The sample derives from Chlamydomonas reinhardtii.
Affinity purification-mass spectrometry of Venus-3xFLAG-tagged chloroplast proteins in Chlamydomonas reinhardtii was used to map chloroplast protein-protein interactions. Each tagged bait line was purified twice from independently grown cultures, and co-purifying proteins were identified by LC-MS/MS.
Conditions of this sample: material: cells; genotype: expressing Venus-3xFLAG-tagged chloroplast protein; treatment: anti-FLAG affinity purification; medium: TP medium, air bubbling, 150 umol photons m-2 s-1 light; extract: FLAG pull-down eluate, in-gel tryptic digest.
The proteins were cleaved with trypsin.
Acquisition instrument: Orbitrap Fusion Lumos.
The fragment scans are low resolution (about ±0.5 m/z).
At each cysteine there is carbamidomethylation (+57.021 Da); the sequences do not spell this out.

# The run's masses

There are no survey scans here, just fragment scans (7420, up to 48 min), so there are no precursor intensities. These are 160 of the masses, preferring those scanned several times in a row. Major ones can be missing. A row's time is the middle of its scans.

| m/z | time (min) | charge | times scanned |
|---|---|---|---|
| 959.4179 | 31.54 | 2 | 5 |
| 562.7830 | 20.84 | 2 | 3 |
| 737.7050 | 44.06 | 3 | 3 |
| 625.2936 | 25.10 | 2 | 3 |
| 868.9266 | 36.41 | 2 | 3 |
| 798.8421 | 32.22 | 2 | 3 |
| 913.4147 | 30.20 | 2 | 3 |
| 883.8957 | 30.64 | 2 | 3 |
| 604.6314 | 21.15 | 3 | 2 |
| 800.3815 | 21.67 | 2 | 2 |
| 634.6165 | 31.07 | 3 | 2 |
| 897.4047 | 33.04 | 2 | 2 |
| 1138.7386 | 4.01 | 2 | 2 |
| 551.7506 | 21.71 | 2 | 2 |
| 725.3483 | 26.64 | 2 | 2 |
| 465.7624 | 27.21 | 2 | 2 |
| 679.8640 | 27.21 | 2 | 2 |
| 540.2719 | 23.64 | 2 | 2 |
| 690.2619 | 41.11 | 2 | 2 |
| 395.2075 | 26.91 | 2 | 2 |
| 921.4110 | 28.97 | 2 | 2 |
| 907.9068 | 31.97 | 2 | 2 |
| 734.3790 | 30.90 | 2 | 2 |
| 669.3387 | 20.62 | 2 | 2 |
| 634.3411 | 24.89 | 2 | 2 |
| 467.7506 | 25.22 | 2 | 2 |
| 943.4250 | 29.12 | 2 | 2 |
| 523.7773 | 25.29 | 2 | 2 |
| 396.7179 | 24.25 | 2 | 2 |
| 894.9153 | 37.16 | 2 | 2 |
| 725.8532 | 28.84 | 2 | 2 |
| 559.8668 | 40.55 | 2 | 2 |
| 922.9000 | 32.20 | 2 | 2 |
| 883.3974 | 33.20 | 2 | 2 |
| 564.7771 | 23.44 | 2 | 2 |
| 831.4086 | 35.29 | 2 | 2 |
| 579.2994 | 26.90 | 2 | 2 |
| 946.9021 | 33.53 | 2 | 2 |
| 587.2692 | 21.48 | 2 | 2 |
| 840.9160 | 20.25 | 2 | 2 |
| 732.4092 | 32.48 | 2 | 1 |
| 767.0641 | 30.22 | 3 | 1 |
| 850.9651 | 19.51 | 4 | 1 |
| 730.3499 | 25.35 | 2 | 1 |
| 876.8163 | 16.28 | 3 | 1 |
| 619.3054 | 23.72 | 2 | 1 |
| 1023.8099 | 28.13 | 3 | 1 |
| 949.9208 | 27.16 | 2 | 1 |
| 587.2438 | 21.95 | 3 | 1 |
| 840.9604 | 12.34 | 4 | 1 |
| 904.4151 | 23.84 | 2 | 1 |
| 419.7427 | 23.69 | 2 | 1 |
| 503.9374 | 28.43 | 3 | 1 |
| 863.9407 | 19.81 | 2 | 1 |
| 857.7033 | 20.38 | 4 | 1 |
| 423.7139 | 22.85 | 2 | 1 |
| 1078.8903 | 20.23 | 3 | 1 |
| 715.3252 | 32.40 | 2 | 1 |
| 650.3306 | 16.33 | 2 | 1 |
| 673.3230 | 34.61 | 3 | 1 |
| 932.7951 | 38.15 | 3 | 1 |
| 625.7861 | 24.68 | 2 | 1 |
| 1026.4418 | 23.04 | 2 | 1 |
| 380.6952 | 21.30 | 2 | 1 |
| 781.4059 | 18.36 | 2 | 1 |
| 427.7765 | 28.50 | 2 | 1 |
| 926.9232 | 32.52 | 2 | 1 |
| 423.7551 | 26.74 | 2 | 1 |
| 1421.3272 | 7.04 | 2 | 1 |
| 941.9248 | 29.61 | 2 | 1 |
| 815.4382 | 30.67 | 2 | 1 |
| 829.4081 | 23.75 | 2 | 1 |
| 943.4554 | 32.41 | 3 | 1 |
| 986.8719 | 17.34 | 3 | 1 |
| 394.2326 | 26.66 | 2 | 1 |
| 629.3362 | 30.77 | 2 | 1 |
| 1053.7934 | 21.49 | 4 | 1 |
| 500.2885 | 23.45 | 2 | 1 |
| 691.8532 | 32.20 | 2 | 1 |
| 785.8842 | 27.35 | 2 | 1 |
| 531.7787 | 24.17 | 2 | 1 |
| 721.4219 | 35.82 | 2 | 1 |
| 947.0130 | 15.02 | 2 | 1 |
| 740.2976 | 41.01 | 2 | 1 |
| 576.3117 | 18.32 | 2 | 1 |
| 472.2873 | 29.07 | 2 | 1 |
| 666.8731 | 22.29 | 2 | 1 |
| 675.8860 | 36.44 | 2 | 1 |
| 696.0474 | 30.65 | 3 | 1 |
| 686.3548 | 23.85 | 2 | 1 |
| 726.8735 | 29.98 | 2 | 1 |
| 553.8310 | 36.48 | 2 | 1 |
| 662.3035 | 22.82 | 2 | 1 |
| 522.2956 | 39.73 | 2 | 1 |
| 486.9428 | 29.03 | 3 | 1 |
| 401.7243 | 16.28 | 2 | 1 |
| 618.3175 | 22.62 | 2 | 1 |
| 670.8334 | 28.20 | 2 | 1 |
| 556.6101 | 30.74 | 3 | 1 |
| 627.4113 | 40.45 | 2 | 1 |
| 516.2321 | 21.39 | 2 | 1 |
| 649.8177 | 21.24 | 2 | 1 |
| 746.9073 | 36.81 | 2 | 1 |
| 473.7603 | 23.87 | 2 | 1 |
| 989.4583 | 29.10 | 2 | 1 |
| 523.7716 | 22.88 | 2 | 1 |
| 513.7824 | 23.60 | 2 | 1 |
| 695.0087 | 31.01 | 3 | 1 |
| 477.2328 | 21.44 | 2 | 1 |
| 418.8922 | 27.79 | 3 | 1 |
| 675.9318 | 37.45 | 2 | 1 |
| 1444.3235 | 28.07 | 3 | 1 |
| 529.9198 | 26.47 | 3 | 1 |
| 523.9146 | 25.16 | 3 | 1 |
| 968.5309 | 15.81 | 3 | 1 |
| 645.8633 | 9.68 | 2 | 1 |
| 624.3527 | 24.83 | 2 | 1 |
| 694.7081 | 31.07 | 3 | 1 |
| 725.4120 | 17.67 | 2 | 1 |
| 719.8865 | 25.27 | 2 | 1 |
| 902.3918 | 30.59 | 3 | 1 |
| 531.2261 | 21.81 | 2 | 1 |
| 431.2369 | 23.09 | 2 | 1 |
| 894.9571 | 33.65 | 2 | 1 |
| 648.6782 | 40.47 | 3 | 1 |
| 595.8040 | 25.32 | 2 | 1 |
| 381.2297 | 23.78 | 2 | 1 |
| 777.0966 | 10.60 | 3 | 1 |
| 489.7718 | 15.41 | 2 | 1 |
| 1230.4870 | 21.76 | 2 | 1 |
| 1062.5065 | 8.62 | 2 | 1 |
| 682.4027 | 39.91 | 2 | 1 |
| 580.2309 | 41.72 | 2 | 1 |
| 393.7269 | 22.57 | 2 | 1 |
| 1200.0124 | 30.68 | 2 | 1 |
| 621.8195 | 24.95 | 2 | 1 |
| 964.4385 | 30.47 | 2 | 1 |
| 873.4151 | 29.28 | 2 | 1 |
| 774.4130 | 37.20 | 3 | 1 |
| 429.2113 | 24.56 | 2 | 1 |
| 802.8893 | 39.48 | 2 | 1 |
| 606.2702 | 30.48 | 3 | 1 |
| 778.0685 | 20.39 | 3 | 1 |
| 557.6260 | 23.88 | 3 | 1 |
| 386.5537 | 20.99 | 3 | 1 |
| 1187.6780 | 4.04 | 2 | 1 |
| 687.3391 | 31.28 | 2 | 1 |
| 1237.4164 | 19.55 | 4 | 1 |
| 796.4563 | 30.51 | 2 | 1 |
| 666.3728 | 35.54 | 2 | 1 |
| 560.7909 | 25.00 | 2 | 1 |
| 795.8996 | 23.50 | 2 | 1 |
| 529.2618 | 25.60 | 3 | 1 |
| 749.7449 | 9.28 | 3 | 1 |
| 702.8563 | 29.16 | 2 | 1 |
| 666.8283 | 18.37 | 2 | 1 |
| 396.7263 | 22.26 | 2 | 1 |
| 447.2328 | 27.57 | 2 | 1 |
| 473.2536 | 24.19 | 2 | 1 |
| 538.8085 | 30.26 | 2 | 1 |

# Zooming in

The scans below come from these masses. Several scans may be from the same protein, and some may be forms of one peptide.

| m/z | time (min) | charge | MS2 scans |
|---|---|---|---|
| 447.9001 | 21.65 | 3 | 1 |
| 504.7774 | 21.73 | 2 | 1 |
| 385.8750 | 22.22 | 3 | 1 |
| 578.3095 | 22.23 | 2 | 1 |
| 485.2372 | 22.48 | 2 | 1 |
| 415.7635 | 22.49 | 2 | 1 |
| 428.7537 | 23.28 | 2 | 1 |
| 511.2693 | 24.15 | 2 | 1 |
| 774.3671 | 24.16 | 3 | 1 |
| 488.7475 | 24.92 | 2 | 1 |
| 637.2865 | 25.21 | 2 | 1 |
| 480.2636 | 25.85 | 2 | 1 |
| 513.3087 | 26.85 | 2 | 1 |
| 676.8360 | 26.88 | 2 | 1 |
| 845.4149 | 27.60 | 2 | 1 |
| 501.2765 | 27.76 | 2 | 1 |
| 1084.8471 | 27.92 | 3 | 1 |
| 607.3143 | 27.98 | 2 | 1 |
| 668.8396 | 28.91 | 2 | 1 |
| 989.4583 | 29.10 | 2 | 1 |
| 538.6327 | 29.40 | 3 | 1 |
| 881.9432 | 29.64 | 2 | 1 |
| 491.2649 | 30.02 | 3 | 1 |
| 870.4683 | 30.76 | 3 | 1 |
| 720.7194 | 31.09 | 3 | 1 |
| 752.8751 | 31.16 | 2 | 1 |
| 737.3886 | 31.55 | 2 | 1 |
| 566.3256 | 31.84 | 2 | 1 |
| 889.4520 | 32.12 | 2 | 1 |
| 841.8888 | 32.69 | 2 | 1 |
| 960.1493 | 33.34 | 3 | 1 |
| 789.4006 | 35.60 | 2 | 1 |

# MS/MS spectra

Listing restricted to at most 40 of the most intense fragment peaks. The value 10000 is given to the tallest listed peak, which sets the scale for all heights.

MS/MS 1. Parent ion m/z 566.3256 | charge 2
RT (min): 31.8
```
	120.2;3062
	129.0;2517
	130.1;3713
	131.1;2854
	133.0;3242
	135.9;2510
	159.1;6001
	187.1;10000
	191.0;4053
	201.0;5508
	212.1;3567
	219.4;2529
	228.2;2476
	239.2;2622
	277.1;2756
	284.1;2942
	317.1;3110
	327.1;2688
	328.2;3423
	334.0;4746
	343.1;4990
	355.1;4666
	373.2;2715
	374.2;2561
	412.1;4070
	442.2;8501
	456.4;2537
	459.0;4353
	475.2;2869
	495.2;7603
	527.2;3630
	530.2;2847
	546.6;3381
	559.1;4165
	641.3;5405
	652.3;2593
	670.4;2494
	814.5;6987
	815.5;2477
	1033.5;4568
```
Interpreted peaks:
y1-H2O: 129.0
a2: 159.1
b2: 187.1
y3: 373.2
y7: 814.5
y7 M+1: 815.5
Ranking: {"VSMDLNVLIK": "90%"}
From: Ribulose bisphosphate carboxylase/oxygenase activase, chloroplastic (P23489)

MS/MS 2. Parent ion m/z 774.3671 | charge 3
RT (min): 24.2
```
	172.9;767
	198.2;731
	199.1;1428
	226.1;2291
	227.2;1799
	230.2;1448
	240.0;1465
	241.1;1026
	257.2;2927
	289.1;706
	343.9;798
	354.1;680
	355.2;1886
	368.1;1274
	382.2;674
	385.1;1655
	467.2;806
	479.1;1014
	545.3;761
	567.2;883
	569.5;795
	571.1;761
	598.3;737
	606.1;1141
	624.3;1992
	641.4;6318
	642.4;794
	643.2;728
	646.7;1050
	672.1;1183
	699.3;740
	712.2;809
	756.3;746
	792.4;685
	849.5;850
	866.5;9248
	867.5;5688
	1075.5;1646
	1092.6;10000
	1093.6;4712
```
Interpreted peaks:
b3: 230.2
b5: 343.9
y6++: 385.1
b8-H2O: 571.1
y5-NH3: 624.3
y5: 641.4
y5 M+1: 642.4
b9-H2O: 699.3
y7-NH3: 849.5
y7: 866.5
y7 M+1: 867.5
y20++ or y9-NH3: 1075.5
y9: 1092.6
y9 M+1: 1093.6
Ranking: {"DGGGGSSAQQQQQPEPQPQQLR": "90%"}
From: Uncharacterized protein (CHLRE_16g693200v5, A0A2K3CSI5)

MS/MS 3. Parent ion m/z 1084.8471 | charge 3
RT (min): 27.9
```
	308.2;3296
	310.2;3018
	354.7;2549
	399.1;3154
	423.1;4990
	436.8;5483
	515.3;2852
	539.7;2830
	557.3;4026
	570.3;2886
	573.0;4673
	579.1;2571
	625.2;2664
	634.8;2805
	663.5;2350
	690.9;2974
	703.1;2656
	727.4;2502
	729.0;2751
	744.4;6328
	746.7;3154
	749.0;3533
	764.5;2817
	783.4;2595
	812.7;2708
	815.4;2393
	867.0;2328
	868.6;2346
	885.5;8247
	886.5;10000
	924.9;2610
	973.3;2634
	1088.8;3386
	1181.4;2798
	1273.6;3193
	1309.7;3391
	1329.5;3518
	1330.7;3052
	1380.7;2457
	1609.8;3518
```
Interpreted peaks:
y6++: 308.2
b10++: 436.8
y5: 515.3
b6: 570.3
b8-NH3: 727.4
b8: 744.4
b9: 815.4
y9: 885.5
y13: 1329.5
y13 M+1: 1330.7
a16: 1380.7
Ranking: {"RALAASSSAGSGSAYAAEDEAGEEEPSSVAAVVR": "60%"}
From: SAP domain-containing protein (CHLRE_15g635650v5, A0A0M5MUP5), if the peptide is right

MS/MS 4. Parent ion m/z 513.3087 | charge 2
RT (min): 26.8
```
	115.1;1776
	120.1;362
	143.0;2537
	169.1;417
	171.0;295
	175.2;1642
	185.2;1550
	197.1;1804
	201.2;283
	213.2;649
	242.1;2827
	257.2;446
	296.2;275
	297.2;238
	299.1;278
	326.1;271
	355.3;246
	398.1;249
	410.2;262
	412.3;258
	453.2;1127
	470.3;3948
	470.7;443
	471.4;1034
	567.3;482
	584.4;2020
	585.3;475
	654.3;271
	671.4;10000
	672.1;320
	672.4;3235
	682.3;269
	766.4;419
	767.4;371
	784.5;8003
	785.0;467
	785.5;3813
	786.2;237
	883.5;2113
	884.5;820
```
Interpreted peaks:
a2: 115.1
b2: 143.0
y1: 175.2
b3: 242.1
y2-NH3: 257.2
y4-NH3: 453.2
y4: 470.3
y5-NH3: 567.3
y5: 584.4
y5 M+1: 585.3
y6-NH3: 654.3
y6: 671.4
y7-H2O: 766.4
y7: 784.5
y8: 883.5
y8 M+1: 884.5
Ranking: {"AAVLSNPVVR": "99%"}
From: G8 domain-containing protein (CHLRE_06g279700v5, A0A2K3DPJ3)

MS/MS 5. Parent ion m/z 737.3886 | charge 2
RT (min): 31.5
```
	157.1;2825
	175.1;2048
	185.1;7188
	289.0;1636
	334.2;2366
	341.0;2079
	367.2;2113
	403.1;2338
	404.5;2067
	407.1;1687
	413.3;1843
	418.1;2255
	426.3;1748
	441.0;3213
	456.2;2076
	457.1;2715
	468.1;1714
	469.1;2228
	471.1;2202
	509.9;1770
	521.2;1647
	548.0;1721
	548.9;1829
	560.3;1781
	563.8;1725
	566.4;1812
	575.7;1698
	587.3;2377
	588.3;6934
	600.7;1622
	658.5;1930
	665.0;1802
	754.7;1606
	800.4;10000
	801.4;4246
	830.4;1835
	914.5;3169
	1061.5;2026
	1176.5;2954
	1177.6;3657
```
Interpreted peaks:
a2 or y1-H2O: 157.1
y1: 175.1
b2: 185.1
b4: 413.3
b5: 560.3
y6: 588.3
y8: 800.4
y8 M+1: 801.4
y9: 914.5
y10: 1061.5
y11: 1176.5
Ranking: {"ALLDFNPDVGTVGR": "98%"}
From: SRCR domain-containing protein (CHLRE_13g591550v5, A0A2K3D142)

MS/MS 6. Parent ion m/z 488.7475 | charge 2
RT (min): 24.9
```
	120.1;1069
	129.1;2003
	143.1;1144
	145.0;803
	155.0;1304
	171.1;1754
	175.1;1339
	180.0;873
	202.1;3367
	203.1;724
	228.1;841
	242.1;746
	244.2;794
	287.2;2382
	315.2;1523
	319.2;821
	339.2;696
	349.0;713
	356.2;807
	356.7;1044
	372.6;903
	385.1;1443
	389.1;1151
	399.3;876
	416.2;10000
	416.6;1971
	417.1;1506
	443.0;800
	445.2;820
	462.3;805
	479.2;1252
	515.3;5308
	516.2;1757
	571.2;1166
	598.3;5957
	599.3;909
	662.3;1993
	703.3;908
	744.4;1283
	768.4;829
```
Interpreted peaks:
b2: 145.0
y1: 175.1
b3: 202.1
y2-H2O: 244.2
a4: 287.2
b4: 315.2
y3: 319.2
y4: 416.2
y9++ or b5-NH3: 445.2
b5: 462.3
y5: 515.3
y5 M+1: 516.2
y6: 662.3
Ranking: {"SGGLM(+15.99)VPGSR": "99%"}
From: G8 domain-containing protein (CHLRE_06g279700v5, A0A2K3DPJ3)

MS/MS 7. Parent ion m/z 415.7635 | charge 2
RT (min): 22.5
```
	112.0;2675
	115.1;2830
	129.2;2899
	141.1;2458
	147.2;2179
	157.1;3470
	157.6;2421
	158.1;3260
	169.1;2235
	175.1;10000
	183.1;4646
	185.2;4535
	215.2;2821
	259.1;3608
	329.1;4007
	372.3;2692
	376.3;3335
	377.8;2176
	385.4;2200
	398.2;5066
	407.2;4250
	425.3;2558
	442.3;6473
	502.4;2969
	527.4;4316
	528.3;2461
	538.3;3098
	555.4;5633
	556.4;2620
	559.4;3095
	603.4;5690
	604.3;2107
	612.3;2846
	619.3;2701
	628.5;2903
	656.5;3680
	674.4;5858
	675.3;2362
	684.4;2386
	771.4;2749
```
Interpreted peaks:
a1: 129.2
y1-H2O: 157.1
y1: 175.1
b3: 329.1
y3-NH3: 372.3
b4-NH3: 425.3
b4: 442.3
y4: 502.4
b5: 555.4
b5 M+1: 556.4
y5: 603.4
y5 M+1: 604.3
a6: 628.5
b6: 656.5
y6: 674.4
y6 M+1: 675.3
Ranking: {"RATIITR": "99%"}
From: G8 domain-containing protein (CHLRE_06g279700v5, A0A2K3DPJ3)

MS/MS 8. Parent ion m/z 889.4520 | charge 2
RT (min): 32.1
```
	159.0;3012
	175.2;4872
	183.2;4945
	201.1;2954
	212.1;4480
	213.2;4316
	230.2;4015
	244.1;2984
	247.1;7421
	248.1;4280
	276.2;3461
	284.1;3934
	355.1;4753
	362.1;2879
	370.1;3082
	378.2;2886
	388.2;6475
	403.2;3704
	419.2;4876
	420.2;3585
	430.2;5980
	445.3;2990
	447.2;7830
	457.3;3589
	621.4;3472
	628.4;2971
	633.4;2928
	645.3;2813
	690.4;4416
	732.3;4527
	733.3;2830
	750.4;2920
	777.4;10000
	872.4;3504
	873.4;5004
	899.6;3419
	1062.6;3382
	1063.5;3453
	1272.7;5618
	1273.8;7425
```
Interpreted peaks:
y1: 175.2
b2: 247.1
b3: 378.2
y6: 628.4
y9: 899.6
y10: 1062.6
y12: 1272.7
Ranking: {"MDMQPIYAVTPATLAR": "90%"}
From: SAP domain-containing protein (CHLRE_15g635650v5, A0A0M5MUP5)

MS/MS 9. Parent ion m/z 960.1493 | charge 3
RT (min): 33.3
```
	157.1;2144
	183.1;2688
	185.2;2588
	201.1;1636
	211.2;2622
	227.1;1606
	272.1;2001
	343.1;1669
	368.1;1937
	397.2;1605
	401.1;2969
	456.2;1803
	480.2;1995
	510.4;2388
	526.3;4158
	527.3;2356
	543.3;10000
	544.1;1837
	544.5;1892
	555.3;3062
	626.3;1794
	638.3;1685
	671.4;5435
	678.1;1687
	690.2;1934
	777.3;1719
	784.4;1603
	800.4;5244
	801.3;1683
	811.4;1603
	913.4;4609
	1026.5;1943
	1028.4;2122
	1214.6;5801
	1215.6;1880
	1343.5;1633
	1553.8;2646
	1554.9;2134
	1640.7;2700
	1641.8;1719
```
Interpreted peaks:
y1-H2O or a2: 157.1
b2: 185.2
y5++: 272.1
b5: 456.2
y5-NH3: 526.3
y5: 543.3
y5 M+1: 544.1
b6: 555.3
b7: 626.3
y6: 671.4
y14++: 777.3
y7: 800.4
y7 M+1: 801.3
y8: 913.4
b11: 1026.5
y9: 1028.4
y11: 1214.6
y11 M+1: 1215.6
y12: 1343.5
y14: 1553.8
y14 M+1: 1554.9
y15: 1640.7
y15 M+1: 1641.8
Ranking: {"LAEAAVAGDIDLVSPLEGEDLEQPEAAR": "99%"}
From: SAP domain-containing protein (CHLRE_15g635650v5, A0A0M5MUP5)

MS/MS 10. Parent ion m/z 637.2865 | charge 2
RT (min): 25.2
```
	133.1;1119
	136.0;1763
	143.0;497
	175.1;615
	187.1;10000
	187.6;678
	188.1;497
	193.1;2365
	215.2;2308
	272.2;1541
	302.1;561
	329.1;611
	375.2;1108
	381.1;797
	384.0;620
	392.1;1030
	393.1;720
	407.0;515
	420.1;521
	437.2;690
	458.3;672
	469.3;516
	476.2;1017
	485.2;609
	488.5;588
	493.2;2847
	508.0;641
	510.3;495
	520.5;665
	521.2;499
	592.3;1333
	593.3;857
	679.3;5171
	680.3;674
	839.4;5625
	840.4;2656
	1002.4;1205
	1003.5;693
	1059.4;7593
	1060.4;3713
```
Interpreted peaks:
imm(Y): 136.0
y1: 175.1
a2: 187.1
b2: 215.2
b3: 272.2
y3-NH3: 375.2
y3: 392.1
y4-NH3: 476.2
y4: 493.2
y9-H2O++: 521.2
y5: 592.3
y6: 679.3
y6 M+1: 680.3
y7: 839.4
y7 M+1: 840.4
y8: 1002.4
y8 M+1: 1003.5
y9: 1059.4
y9 M+1: 1060.4
Ranking: {"TLGYCSVTCGR": "99%"}
From: G8 domain-containing protein (CHLRE_06g279700v5, A0A2K3DPJ3)

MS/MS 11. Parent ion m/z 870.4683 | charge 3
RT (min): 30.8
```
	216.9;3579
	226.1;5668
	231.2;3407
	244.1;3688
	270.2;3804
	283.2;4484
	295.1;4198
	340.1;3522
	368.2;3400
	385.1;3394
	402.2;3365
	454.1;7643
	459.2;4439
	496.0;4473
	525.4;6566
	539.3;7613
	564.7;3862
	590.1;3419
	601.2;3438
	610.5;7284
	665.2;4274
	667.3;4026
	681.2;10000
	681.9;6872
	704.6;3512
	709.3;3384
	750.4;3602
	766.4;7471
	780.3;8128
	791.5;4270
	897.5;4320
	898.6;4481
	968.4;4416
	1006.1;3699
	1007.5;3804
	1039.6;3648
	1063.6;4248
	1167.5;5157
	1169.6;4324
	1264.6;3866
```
Interpreted peaks:
a3 or y5++: 270.2
y3: 385.1
y5: 539.3
b8 or y15++: 681.2
y7: 709.3
b17++: 750.4
y8: 766.4
b9: 780.3
y9: 897.5
y10: 968.4
y11: 1039.6
y13: 1167.5
b27++: 1169.6
y14: 1264.6
Ranking: {"LSPAGASPVVPGQSPPGAAAMGVAGPIPR": "90%"}
From: Homeobox domain-containing protein (CHLRE_03g174500v5, A0A2K3DXB3)

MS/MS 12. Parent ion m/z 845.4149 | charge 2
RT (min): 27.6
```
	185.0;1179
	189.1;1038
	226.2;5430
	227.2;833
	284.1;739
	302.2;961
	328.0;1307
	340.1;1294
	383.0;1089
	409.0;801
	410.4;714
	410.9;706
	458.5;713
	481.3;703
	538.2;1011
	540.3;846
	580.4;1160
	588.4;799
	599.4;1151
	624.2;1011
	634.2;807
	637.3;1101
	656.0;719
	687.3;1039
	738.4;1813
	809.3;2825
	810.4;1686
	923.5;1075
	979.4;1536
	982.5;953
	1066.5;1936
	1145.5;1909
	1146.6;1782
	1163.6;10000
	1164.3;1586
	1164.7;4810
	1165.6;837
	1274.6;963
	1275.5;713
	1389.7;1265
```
Interpreted peaks:
b2: 189.1
b3-H2O: 284.1
b3: 302.2
y11-H2O++: 481.3
y6 or b6: 624.2
y14-H2O++: 637.3
y8: 738.4
y9: 809.3
y9 M+1: 810.4
y11: 979.4
y12 or b12: 1066.5
y13-H2O: 1145.5
y13: 1163.6
y14-NH3: 1274.6
y14-NH3 M+1: 1275.5
Ranking: {"MGLPQPSGIAGGSSSSTR": "90%"}
From: SAP domain-containing protein (CHLRE_15g635650v5, A0A0M5MUP5)

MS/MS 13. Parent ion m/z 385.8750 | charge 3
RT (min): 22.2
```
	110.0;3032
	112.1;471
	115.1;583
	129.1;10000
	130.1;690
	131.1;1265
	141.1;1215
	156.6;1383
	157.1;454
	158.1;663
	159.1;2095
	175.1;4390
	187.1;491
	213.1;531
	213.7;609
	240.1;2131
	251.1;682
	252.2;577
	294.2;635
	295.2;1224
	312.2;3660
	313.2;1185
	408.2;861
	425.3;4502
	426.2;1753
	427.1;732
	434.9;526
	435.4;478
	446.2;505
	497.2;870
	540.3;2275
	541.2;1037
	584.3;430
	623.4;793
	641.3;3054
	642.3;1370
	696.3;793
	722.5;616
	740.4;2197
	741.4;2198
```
Interpreted peaks:
imm(H): 110.0
a2: 131.1
b2-H2O: 141.1
y2++: 156.6
y1-NH3: 158.1
b2: 159.1
y1: 175.1
y3++: 213.1
y2-H2O: 294.2
y2-NH3: 295.2
y2: 312.2
y3-NH3: 408.2
y3: 425.3
y3 M+1: 426.2
y7++: 434.9
b5-H2O: 497.2
y4: 540.3
y4 M+1: 541.2
y5-H2O: 623.4
y5: 641.3
y5 M+1: 642.3
y6: 740.4
Ranking: {"TGEKVTDLHR": "99%"}
From: isoleucine--tRNA ligase (CHLRE_16g651750v5, A8J9F3)

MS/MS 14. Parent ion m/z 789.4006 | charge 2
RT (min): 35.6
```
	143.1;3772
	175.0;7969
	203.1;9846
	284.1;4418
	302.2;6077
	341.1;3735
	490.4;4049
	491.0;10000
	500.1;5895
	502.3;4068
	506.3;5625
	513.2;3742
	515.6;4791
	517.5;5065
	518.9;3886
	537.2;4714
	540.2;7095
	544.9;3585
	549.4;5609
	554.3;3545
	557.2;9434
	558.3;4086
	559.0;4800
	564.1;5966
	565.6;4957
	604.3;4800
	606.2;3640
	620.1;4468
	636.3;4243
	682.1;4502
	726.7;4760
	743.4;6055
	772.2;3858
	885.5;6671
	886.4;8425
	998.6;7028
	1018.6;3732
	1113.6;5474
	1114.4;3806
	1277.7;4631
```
Interpreted peaks:
a2 or y1: 175.0
b2: 203.1
b3-H2O: 284.1
b3: 302.2
y8++: 500.1
y4: 557.2
y4 M+1: 558.3
y5: 743.4
y7: 885.5
y8: 998.6
y9: 1113.6
Ranking: {"MAVYDLAAWPWVR": "99%"}
From: Uncharacterized protein (CHLRE_16g693200v5, A0A2K3CSI5)

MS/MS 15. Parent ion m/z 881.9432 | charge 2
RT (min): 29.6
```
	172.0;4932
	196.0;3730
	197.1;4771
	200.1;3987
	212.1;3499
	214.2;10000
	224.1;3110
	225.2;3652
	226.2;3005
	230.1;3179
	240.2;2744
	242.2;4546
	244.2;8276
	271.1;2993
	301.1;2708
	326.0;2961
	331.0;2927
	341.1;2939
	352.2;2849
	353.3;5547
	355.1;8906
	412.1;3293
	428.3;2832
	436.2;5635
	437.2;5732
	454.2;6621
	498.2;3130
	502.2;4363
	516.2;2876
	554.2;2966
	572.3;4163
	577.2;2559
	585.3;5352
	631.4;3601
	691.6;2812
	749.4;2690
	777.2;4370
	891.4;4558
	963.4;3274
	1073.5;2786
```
Interpreted peaks:
a2: 214.2
b2-H2O: 224.1
b2-NH3: 225.2
b2: 242.2
y2: 244.2
b3-H2O: 352.2
b3-NH3: 353.3
b4-NH3: 454.2
y5: 577.2
b5-NH3: 585.3
y6: 691.6
y8: 891.4
y10-NH3: 1073.5
Ranking: {"QIQTMAQASLNGFEPK": "90%"}
From: LciB (Pmp1, Q0ZAI6)

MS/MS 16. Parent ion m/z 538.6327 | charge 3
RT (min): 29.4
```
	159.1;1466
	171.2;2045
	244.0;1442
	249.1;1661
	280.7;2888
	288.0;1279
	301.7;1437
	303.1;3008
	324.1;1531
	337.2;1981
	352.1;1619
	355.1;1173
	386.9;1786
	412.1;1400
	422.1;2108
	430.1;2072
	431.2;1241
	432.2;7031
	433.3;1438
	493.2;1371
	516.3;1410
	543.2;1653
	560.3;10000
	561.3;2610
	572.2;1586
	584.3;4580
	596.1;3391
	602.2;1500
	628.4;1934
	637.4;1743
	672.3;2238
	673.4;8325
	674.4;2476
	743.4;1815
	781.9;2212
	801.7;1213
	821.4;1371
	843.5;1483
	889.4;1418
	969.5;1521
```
Interpreted peaks:
a2: 159.1
y3: 303.1
y7++: 386.9
b4-H2O: 412.1
y8++ or b8++: 422.1
b4: 430.1
y4: 432.2
y4 M+1: 433.3
y5-NH3: 543.2
y5: 560.3
y5 M+1: 561.3
y11-H2O++ or y11-NH3++: 584.3
b6: 672.3
y6: 673.4
y6 M+1: 674.4
y8: 843.5
Ranking: {"DADKEIVAVIKEAGR": "99%"}
From: isoleucine--tRNA ligase (CHLRE_16g651750v5, A8J9F3)

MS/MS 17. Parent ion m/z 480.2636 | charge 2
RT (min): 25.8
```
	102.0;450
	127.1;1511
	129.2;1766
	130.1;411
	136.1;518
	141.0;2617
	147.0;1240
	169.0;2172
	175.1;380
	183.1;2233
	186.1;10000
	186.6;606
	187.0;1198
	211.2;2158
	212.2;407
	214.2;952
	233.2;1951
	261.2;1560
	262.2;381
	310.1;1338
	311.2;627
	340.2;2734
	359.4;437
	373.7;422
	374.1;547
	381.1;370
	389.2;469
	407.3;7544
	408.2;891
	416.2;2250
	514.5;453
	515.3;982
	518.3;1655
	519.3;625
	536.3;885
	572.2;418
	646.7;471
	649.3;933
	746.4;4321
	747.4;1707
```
Interpreted peaks:
y1-H2O: 129.2
imm(Y): 136.1
y1: 147.0
a2: 186.1
b2: 214.2
y2: 310.1
b3: 311.2
y6++: 373.7
y3-H2O: 389.2
y3: 407.3
y3 M+1: 408.2
y4-H2O: 518.3
y4: 536.3
y5: 649.3
y6: 746.4
y6 M+1: 747.4
Ranking: {"NVPLEPYK": "99%"}
From: G8 domain-containing protein (CHLRE_06g279700v5, A0A2K3DPJ3)

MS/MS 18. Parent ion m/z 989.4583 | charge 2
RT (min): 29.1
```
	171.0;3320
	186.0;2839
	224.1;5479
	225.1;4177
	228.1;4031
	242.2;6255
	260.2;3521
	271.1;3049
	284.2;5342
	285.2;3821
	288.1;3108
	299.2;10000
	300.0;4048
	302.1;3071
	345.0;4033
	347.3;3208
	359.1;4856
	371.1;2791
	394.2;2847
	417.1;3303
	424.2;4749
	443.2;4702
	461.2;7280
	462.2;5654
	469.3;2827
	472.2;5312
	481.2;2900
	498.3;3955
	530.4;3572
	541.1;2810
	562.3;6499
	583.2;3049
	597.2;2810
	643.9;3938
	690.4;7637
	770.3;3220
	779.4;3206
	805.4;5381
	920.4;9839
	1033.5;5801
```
Interpreted peaks:
b2-H2O: 224.1
b2: 242.2
y2: 260.2
a3: 271.1
b3: 299.2
y3: 347.3
y5: 461.2
y6: 562.3
y8: 690.4
y9: 805.4
y10: 920.4
y11: 1033.5
Ranking: {"IQGMDGEDVLDDGATGGSLK": "99%"}
From: Homeobox domain-containing protein (CHLRE_03g174500v5, A0A2K3DXB3)

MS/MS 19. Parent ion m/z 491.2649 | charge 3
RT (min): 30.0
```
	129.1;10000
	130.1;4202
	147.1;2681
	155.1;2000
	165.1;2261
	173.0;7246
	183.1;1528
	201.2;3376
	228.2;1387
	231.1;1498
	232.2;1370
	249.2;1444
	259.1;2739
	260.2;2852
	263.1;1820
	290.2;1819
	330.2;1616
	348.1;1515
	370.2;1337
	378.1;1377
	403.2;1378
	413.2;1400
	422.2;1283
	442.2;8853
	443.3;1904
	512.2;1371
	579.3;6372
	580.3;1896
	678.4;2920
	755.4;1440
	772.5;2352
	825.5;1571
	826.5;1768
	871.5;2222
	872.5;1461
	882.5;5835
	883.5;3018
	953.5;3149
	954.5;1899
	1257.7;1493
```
Interpreted peaks:
a2: 173.0
b2-H2O: 183.1
b2: 201.2
y2: 232.2
b5++: 260.2
y5++: 290.2
y7++: 413.2
y4: 442.2
y4 M+1: 443.3
y5: 579.3
y5 M+1: 580.3
y6: 678.4
y7: 825.5
y8: 882.5
y8 M+1: 883.5
y9: 953.5
y9 M+1: 954.5
Ranking: {"ISGNFAGFVHPLGR": "99%"}
From: G8 domain-containing protein (CHLRE_06g279700v5, A0A2K3DPJ3)

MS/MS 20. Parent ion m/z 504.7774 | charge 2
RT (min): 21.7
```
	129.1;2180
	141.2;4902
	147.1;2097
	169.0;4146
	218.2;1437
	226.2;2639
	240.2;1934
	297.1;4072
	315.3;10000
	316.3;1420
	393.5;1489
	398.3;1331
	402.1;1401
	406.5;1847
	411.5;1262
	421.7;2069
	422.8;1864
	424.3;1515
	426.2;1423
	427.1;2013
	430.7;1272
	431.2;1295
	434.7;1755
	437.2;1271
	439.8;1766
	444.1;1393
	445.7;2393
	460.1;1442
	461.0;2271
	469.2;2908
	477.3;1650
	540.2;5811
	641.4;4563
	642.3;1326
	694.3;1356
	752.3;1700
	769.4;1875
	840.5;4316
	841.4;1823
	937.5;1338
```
Interpreted peaks:
y1-H2O: 129.1
y1: 147.1
y2: 218.2
b2: 226.2
b3: 297.1
y3: 315.3
b5: 469.2
y6: 540.2
y7: 641.4
y7 M+1: 642.3
b8: 694.3
Ranking: {"QPAATGPAPAK": "98%"}
From: Peptidase C19 ubiquitin carboxyl-terminal hydrolase domain-containing protein (CHLRE_16g670850v5, A0A2K3CUI0)

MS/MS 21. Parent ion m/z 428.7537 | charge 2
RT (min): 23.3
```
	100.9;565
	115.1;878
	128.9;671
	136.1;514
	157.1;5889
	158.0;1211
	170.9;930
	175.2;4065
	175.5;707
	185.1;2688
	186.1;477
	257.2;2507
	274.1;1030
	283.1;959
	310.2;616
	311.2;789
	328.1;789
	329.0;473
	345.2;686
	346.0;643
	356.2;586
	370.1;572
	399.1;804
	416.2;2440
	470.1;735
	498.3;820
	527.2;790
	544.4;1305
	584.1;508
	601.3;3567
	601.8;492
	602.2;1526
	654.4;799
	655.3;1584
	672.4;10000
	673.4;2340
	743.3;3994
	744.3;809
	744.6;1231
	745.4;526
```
Interpreted peaks:
a2: 157.1
y1: 175.2
b2: 185.1
y2-NH3: 257.2
y2: 274.1
y3: 345.2
y4-NH3: 399.1
y4: 416.2
y5-NH3: 527.2
y5: 544.4
y6: 601.3
y7-NH3: 655.3
y7: 672.4
y7 M+1: 673.4
y8: 743.3
y8 M+1: 744.3
Ranking: {"LAAGQAAVR": "99%"}
From: pyruvate, phosphate dikinase (CHLRE_17g734548v5, A0A2K3CR97)

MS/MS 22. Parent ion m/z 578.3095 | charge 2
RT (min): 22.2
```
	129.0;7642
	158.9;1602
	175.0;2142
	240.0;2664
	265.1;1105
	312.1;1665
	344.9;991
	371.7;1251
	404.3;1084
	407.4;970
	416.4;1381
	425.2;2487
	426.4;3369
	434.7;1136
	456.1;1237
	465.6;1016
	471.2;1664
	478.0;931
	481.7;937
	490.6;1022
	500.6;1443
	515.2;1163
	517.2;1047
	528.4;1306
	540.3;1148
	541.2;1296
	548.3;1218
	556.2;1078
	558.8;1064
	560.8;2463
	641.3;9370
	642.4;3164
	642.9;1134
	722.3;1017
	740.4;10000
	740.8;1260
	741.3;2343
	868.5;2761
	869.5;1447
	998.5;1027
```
Same neutral mass as scan 13, at another charge and at about the same time. Recurring here: that scan's b2, y1, y2, y3, y4, y5, y6 and y7++.
Interpreted peaks:
b2: 158.9
y1: 175.0
y2: 312.1
y3: 425.2
y7++: 434.7
b5: 515.2
y4: 540.3
y5: 641.3
y5 M+1: 642.4
y6: 740.4
y7: 868.5
y7 M+1: 869.5
Ranking: {"TGEKVTDLHR": "99%"}
From: isoleucine--tRNA ligase (CHLRE_16g651750v5, A8J9F3)

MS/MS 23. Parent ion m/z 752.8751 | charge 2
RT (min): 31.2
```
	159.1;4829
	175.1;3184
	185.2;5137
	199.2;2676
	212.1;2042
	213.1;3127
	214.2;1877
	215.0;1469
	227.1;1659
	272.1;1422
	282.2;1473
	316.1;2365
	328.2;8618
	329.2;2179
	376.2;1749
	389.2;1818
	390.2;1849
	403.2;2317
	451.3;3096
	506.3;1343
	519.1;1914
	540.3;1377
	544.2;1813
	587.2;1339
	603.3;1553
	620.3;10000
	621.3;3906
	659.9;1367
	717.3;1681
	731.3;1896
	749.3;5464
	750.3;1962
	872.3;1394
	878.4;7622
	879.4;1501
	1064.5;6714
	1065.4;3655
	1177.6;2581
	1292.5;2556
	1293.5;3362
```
Interpreted peaks:
imm(W): 159.1
y1: 175.1
a2: 185.2
b2: 213.1
b3: 328.2
y5-NH3: 603.3
y5: 620.3
y5 M+1: 621.3
y6-H2O: 731.3
y6: 749.3
y6 M+1: 750.3
y7: 878.4
y7 M+1: 879.4
y8: 1064.5
y8 M+1: 1065.4
y9: 1177.6
y10: 1292.5
Ranking: {"LVDLWEEPYQGR": "99%"}
From: G8 domain-containing protein (CHLRE_06g279700v5, A0A2K3DPJ3)

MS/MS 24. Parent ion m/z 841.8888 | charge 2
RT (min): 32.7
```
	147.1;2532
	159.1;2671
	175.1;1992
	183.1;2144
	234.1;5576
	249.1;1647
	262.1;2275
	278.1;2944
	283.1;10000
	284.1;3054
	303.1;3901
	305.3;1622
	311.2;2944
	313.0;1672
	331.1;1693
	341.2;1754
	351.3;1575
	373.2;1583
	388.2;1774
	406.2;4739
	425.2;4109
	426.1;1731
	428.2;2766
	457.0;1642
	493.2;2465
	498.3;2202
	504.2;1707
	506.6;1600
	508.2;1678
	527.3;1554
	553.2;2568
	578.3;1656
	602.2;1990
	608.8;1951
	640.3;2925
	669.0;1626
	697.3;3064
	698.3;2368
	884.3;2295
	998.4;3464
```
Interpreted peaks:
y1: 147.1
a2: 283.1
y3: 305.3
b2: 311.2
y4-H2O: 388.2
y4: 406.2
b3: 425.2
y5: 553.2
y6: 640.3
y7: 697.3
y10: 998.4
Ranking: {"FYNFLDADGSFTGTK": "99%"}
From: G8 domain-containing protein (CHLRE_06g279700v5, A0A2K3DPJ3)

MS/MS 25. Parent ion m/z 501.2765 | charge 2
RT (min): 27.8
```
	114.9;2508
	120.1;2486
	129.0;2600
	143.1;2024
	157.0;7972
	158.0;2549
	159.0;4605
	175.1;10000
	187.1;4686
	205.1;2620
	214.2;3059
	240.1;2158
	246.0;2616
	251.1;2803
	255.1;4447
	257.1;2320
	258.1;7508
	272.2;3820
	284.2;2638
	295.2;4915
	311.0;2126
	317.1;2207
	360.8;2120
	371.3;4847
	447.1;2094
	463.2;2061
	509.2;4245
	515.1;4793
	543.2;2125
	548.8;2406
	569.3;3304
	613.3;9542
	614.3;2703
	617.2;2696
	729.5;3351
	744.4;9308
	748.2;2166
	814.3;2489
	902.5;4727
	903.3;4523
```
Interpreted peaks:
a2: 129.0
b2: 157.0
y1: 175.1
b3-H2O: 240.1
y4++: 251.1
y2-NH3: 255.1
b3: 258.1
y2: 272.2
y3: 371.3
y5: 613.3
y5 M+1: 614.3
y6: 744.4
y8: 902.5
Ranking: {"VGTMIEVPR": "99%"}
From: pyruvate, phosphate dikinase (CHLRE_17g734548v5, A0A2K3CR97)

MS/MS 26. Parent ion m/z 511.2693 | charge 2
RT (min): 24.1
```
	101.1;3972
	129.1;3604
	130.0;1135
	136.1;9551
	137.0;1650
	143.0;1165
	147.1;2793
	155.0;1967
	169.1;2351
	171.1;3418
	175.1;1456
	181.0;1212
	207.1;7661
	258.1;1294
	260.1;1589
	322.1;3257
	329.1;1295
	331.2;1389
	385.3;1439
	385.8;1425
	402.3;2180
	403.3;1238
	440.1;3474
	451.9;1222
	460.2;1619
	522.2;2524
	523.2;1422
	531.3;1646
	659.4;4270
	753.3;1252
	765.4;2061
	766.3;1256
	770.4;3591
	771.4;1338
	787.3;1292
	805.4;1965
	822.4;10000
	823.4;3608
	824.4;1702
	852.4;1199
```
Interpreted peaks:
y1-H2O: 129.1
imm(Y): 136.1
y1: 147.1
a2: 207.1
y2: 260.1
y3: 331.2
y4-NH3 or y8-H2O++: 385.3
y4: 402.3
y5: 531.3
y7: 659.4
y8-NH3: 770.4
y8-NH3 M+1: 771.4
y8: 787.3
Ranking: {"AYQGAEAALK": "99%"}
From: Uncharacterized protein (CHLRE_12g497350v5, A0A2K3D3G3)

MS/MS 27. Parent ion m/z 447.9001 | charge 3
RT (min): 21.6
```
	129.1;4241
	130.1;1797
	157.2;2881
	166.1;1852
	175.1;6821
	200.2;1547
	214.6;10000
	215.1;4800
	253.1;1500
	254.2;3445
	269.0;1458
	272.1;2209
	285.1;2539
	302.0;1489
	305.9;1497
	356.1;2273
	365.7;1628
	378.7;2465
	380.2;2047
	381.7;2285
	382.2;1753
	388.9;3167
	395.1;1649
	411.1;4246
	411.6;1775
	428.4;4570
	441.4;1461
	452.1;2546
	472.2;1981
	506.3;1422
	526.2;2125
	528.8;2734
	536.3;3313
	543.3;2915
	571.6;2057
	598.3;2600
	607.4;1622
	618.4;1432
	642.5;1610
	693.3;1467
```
Interpreted peaks:
y1-H2O: 157.2
y1: 175.1
b2: 200.2
y3++: 214.6
b3-H2O: 253.1
b3-NH3: 254.2
y3: 428.4
b5: 441.4
b11++: 506.3
y10++: 536.3
y4: 543.3
y12++: 607.4
Ranking: {"KAAIGGGEDDPRR": "99%"}
From: Uncharacterized protein (CHLRE_12g497350v5, A0A2K3D3G3)

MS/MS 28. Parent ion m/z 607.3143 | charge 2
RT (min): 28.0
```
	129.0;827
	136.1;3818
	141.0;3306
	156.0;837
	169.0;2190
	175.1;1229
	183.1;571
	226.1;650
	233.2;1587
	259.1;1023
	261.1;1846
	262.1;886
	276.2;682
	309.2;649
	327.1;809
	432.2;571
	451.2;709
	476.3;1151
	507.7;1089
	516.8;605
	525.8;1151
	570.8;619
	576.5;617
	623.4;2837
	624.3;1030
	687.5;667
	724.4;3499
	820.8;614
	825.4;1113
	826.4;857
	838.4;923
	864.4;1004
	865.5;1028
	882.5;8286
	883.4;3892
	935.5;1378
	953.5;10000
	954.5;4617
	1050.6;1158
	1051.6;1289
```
Interpreted peaks:
y1: 175.1
a2: 233.2
y2-NH3: 259.1
b2: 261.1
y2: 276.2
y4: 476.3
y10-H2O++: 516.8
y10++: 525.8
y5: 623.4
y5 M+1: 624.3
y6: 724.4
b8 or y7: 825.4
y8-H2O: 864.4
y8-NH3: 865.5
y8: 882.5
y8 M+1: 883.4
y9-H2O: 935.5
y9: 953.5
y9 M+1: 954.5
y10: 1050.6
Ranking: {"YPAGTTFSITR": "99%"}
From: G8 domain-containing protein (CHLRE_06g279700v5, A0A2K3DPJ3)

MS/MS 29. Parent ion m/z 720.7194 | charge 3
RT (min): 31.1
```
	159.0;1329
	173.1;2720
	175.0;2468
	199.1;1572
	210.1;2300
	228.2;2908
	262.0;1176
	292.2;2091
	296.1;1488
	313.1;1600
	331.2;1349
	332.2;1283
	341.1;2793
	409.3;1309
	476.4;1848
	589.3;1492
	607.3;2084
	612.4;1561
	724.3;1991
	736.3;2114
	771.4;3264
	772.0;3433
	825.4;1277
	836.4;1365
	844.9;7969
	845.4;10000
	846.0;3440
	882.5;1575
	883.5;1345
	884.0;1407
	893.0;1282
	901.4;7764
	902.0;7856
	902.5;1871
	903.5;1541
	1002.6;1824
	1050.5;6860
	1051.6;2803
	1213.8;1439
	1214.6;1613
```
Against scan 28, the neutral mass is about 946.52 Da heavier. Recurring here: scan 28's y1, y4, y6, y8 and y10.
Interpreted peaks:
b2: 159.0
y1: 175.0
a4: 331.2
b4-H2O: 341.1
y4: 476.4
y11++: 607.3
y6: 724.3
y13++: 736.3
y14++: 771.4
y7: 825.4
y15++: 845.4
y8: 882.5
y16-NH3++ or y16-H2O++: 893.0
y16++: 901.4
y10: 1050.5
y10 M+1: 1051.6
Ranking: {"GTSIIFATRYPAGTTFSITR": "99%"}
From: G8 domain-containing protein (CHLRE_06g279700v5, A0A2K3DPJ3)

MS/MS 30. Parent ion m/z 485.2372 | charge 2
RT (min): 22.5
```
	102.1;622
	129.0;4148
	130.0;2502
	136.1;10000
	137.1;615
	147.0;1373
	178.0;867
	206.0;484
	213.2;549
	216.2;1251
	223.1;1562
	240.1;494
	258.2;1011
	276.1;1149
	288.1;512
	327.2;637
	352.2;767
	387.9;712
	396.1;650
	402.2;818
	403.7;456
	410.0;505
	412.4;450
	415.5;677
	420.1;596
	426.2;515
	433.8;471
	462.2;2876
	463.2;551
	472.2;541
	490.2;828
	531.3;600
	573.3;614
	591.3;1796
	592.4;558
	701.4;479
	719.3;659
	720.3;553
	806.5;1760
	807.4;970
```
Interpreted peaks:
y1-H2O: 129.0
y1: 147.0
a2: 223.1
y2-H2O: 258.2
y2: 276.1
y3: 462.2
y3 M+1: 463.2
b4-H2O: 490.2
y4-H2O: 573.3
y4: 591.3
y4 M+1: 592.4
y5-H2O: 701.4
y5: 719.3
y6: 806.5
y6 M+1: 807.4
Ranking: {"YSKEWEK": "99%"}
From: isoleucine--tRNA ligase (CHLRE_16g651750v5, A8J9F3)

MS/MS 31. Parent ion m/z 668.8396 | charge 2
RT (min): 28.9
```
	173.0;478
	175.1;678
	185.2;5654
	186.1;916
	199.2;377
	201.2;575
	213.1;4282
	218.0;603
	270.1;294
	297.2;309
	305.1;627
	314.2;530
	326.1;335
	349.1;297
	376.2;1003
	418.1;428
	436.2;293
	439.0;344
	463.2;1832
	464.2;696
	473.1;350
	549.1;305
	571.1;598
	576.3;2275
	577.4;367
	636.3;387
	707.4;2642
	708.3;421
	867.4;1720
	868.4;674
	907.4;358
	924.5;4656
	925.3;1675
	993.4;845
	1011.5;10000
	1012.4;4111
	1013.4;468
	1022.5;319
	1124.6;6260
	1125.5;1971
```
Interpreted peaks:
y1: 175.1
a2: 185.2
b2: 213.1
b3: 326.1
y4: 376.2
y5: 463.2
y5 M+1: 464.2
y6: 576.3
y6 M+1: 577.4
y7: 707.4
y7 M+1: 708.3
y8: 867.4
y8 M+1: 868.4
y9-NH3: 907.4
y9: 924.5
y9 M+1: 925.3
y10-H2O: 993.4
y10: 1011.5
y10 M+1: 1012.4
y11: 1124.6
y11 M+1: 1125.5
Ranking: {"VLLSGCMLSGGSR": "99%"}
From: G8 domain-containing protein (CHLRE_06g279700v5, A0A2K3DPJ3)

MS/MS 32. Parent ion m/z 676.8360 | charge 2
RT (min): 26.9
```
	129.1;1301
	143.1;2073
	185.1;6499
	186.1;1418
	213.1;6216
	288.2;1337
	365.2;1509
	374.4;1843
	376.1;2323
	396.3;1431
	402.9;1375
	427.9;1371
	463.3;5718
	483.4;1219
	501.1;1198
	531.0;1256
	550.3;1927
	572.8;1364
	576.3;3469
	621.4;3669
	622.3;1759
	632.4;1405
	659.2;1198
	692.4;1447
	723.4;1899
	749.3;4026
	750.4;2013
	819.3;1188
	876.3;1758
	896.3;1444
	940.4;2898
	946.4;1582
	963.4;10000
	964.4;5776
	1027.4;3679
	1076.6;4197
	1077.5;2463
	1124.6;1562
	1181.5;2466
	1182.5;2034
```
Against scan 31, the neutral mass is about 15.99 Da heavier. Shared peaks include scan 31's b2, y4, y5 and y6. Moved by the same mass: that scan's y7 to 723.4, y9 to 940.4, y10 to 1027.4.
Interpreted peaks:
a2: 185.1
b2: 213.1
y4: 376.1
y5: 463.3
y6: 576.3
y7: 723.4
y9: 940.4
y10: 1027.4
Ranking: {"VLLSGCM(+15.99)LSGGSR": "99%"}
From: G8 domain-containing protein (CHLRE_06g279700v5, A0A2K3DPJ3)

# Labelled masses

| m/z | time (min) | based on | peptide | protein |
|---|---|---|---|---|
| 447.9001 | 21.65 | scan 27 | KAAIGGGEDDPRR | Uncharacterized protein (A0A2K3D3G3) |
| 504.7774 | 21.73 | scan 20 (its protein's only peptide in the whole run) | QPAATGPAPAK | Peptidase C19 ubiquitin carboxyl-terminal hydrolase domain-containing protein (A0A2K3CUI0) (rests on one peptide) |
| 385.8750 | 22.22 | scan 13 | TGEKVTDLHR | isoleucine--tRNA ligase (A8J9F3) |
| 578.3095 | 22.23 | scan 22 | TGEKVTDLHR | isoleucine--tRNA ligase (A8J9F3) |
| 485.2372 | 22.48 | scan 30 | YSKEWEK | isoleucine--tRNA ligase (A8J9F3) |
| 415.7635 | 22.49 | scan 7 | RATIITR | G8 domain-containing protein (A0A2K3DPJ3) |
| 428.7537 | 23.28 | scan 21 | LAAGQAAVR | pyruvate, phosphate dikinase (A0A2K3CR97) |
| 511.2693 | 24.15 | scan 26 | AYQGAEAALK | Uncharacterized protein (A0A2K3D3G3) |
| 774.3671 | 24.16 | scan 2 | DGGGGSSAQQQQQPEPQPQQLR | Uncharacterized protein (A0A2K3CSI5) |
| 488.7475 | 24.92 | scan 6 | SGGLM(+15.99)VPGSR | G8 domain-containing protein (A0A2K3DPJ3) |
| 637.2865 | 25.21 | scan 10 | TLGYCSVTCGR | G8 domain-containing protein (A0A2K3DPJ3) |
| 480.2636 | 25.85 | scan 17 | NVPLEPYK | G8 domain-containing protein (A0A2K3DPJ3) |
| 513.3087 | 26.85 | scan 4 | AAVLSNPVVR | G8 domain-containing protein (A0A2K3DPJ3) |
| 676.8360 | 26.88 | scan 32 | VLLSGCM(+15.99)LSGGSR | G8 domain-containing protein (A0A2K3DPJ3) |
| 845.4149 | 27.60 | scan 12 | MGLPQPSGIAGGSSSSTR | SAP domain-containing protein (A0A0M5MUP5) |
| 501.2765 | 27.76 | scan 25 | VGTMIEVPR | pyruvate, phosphate dikinase (A0A2K3CR97) |
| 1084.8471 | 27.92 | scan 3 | RALAASSSAGSGSAYAAEDEAGEEEPSSVAAVVR (uncertain) | SAP domain-containing protein (A0A0M5MUP5), if the peptide is right |
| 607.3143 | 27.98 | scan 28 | YPAGTTFSITR | G8 domain-containing protein (A0A2K3DPJ3) |
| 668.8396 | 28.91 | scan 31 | VLLSGCMLSGGSR | G8 domain-containing protein (A0A2K3DPJ3) |
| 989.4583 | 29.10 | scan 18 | IQGMDGEDVLDDGATGGSLK | Homeobox domain-containing protein (A0A2K3DXB3) |
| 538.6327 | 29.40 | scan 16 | DADKEIVAVIKEAGR | isoleucine--tRNA ligase (A8J9F3) |
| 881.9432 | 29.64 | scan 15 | QIQTMAQASLNGFEPK | Pmp1 |
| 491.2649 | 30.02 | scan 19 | ISGNFAGFVHPLGR | G8 domain-containing protein (A0A2K3DPJ3) |
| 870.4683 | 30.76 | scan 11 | LSPAGASPVVPGQSPPGAAAMGVAGPIPR | Homeobox domain-containing protein (A0A2K3DXB3) |
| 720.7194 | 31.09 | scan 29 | GTSIIFATRYPAGTTFSITR | G8 domain-containing protein (A0A2K3DPJ3) |
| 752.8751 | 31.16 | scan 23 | LVDLWEEPYQGR | G8 domain-containing protein (A0A2K3DPJ3) |
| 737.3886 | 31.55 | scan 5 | ALLDFNPDVGTVGR | SRCR domain-containing protein (A0A2K3D142) |
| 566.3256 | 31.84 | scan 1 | VSMDLNVLIK | Ribulose bisphosphate carboxylase/oxygenase activase, chloroplastic (P23489) |
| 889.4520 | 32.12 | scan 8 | MDMQPIYAVTPATLAR | SAP domain-containing protein (A0A0M5MUP5) |
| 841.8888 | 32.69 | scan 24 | FYNFLDADGSFTGTK | G8 domain-containing protein (A0A2K3DPJ3) |
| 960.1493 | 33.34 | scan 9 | LAEAAVAGDIDLVSPLEGEDLEQPEAAR | SAP domain-containing protein (A0A0M5MUP5) |
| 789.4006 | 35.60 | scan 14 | MAVYDLAAWPWVR | Uncharacterized protein (A0A2K3CSI5) |

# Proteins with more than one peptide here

- Scans 2 and 14: 2 peptides of Uncharacterized protein (CHLRE_16g693200v5, A0A2K3CSI5). These scans cover residues 258-279 and 286-298 of its 330 residues.
- Scans 4, 6, 7, 10, 17, 19, 23, 24, 28, 29, 31 and 32: 11 peptides of G8 domain-containing protein (CHLRE_06g279700v5, A0A2K3DPJ3). These scans cover residues 361-368, 565-574, 580-594, 702-708, 752-762, 803-814, 819-828, 942-952, 1262-1274, 1547-1560 and 1999-2018 of its 3831 residues.
- Scans 8, 9 and 12: 3 peptides of SAP domain-containing protein (CHLRE_15g635650v5, A0A0M5MUP5). These scans cover residues 172-199, 1774-1791 and 2114-2129 of its 2794 residues. Scan 3 may belong here too.
- Scans 11 and 18: 2 peptides of Homeobox domain-containing protein (CHLRE_03g174500v5, A0A2K3DXB3). These scans cover residues 141-169 and 797-816 of its 1816 residues.
- Scans 13, 16, 22 and 30: 3 peptides of isoleucine--tRNA ligase (CHLRE_16g651750v5, A8J9F3). These scans cover residues 130-136, 395-409 and 514-523 of its 1177 residues.
- Scans 21 and 25: 2 peptides of pyruvate, phosphate dikinase (CHLRE_17g734548v5, A0A2K3CR97). These scans cover residues 825-833 and 949-957 of its 967 residues.
- Scans 26 and 27: 2 peptides of Uncharacterized protein (CHLRE_12g497350v5, A0A2K3D3G3). These scans cover residues 115-127 and 1500-1509 of its 1801 residues.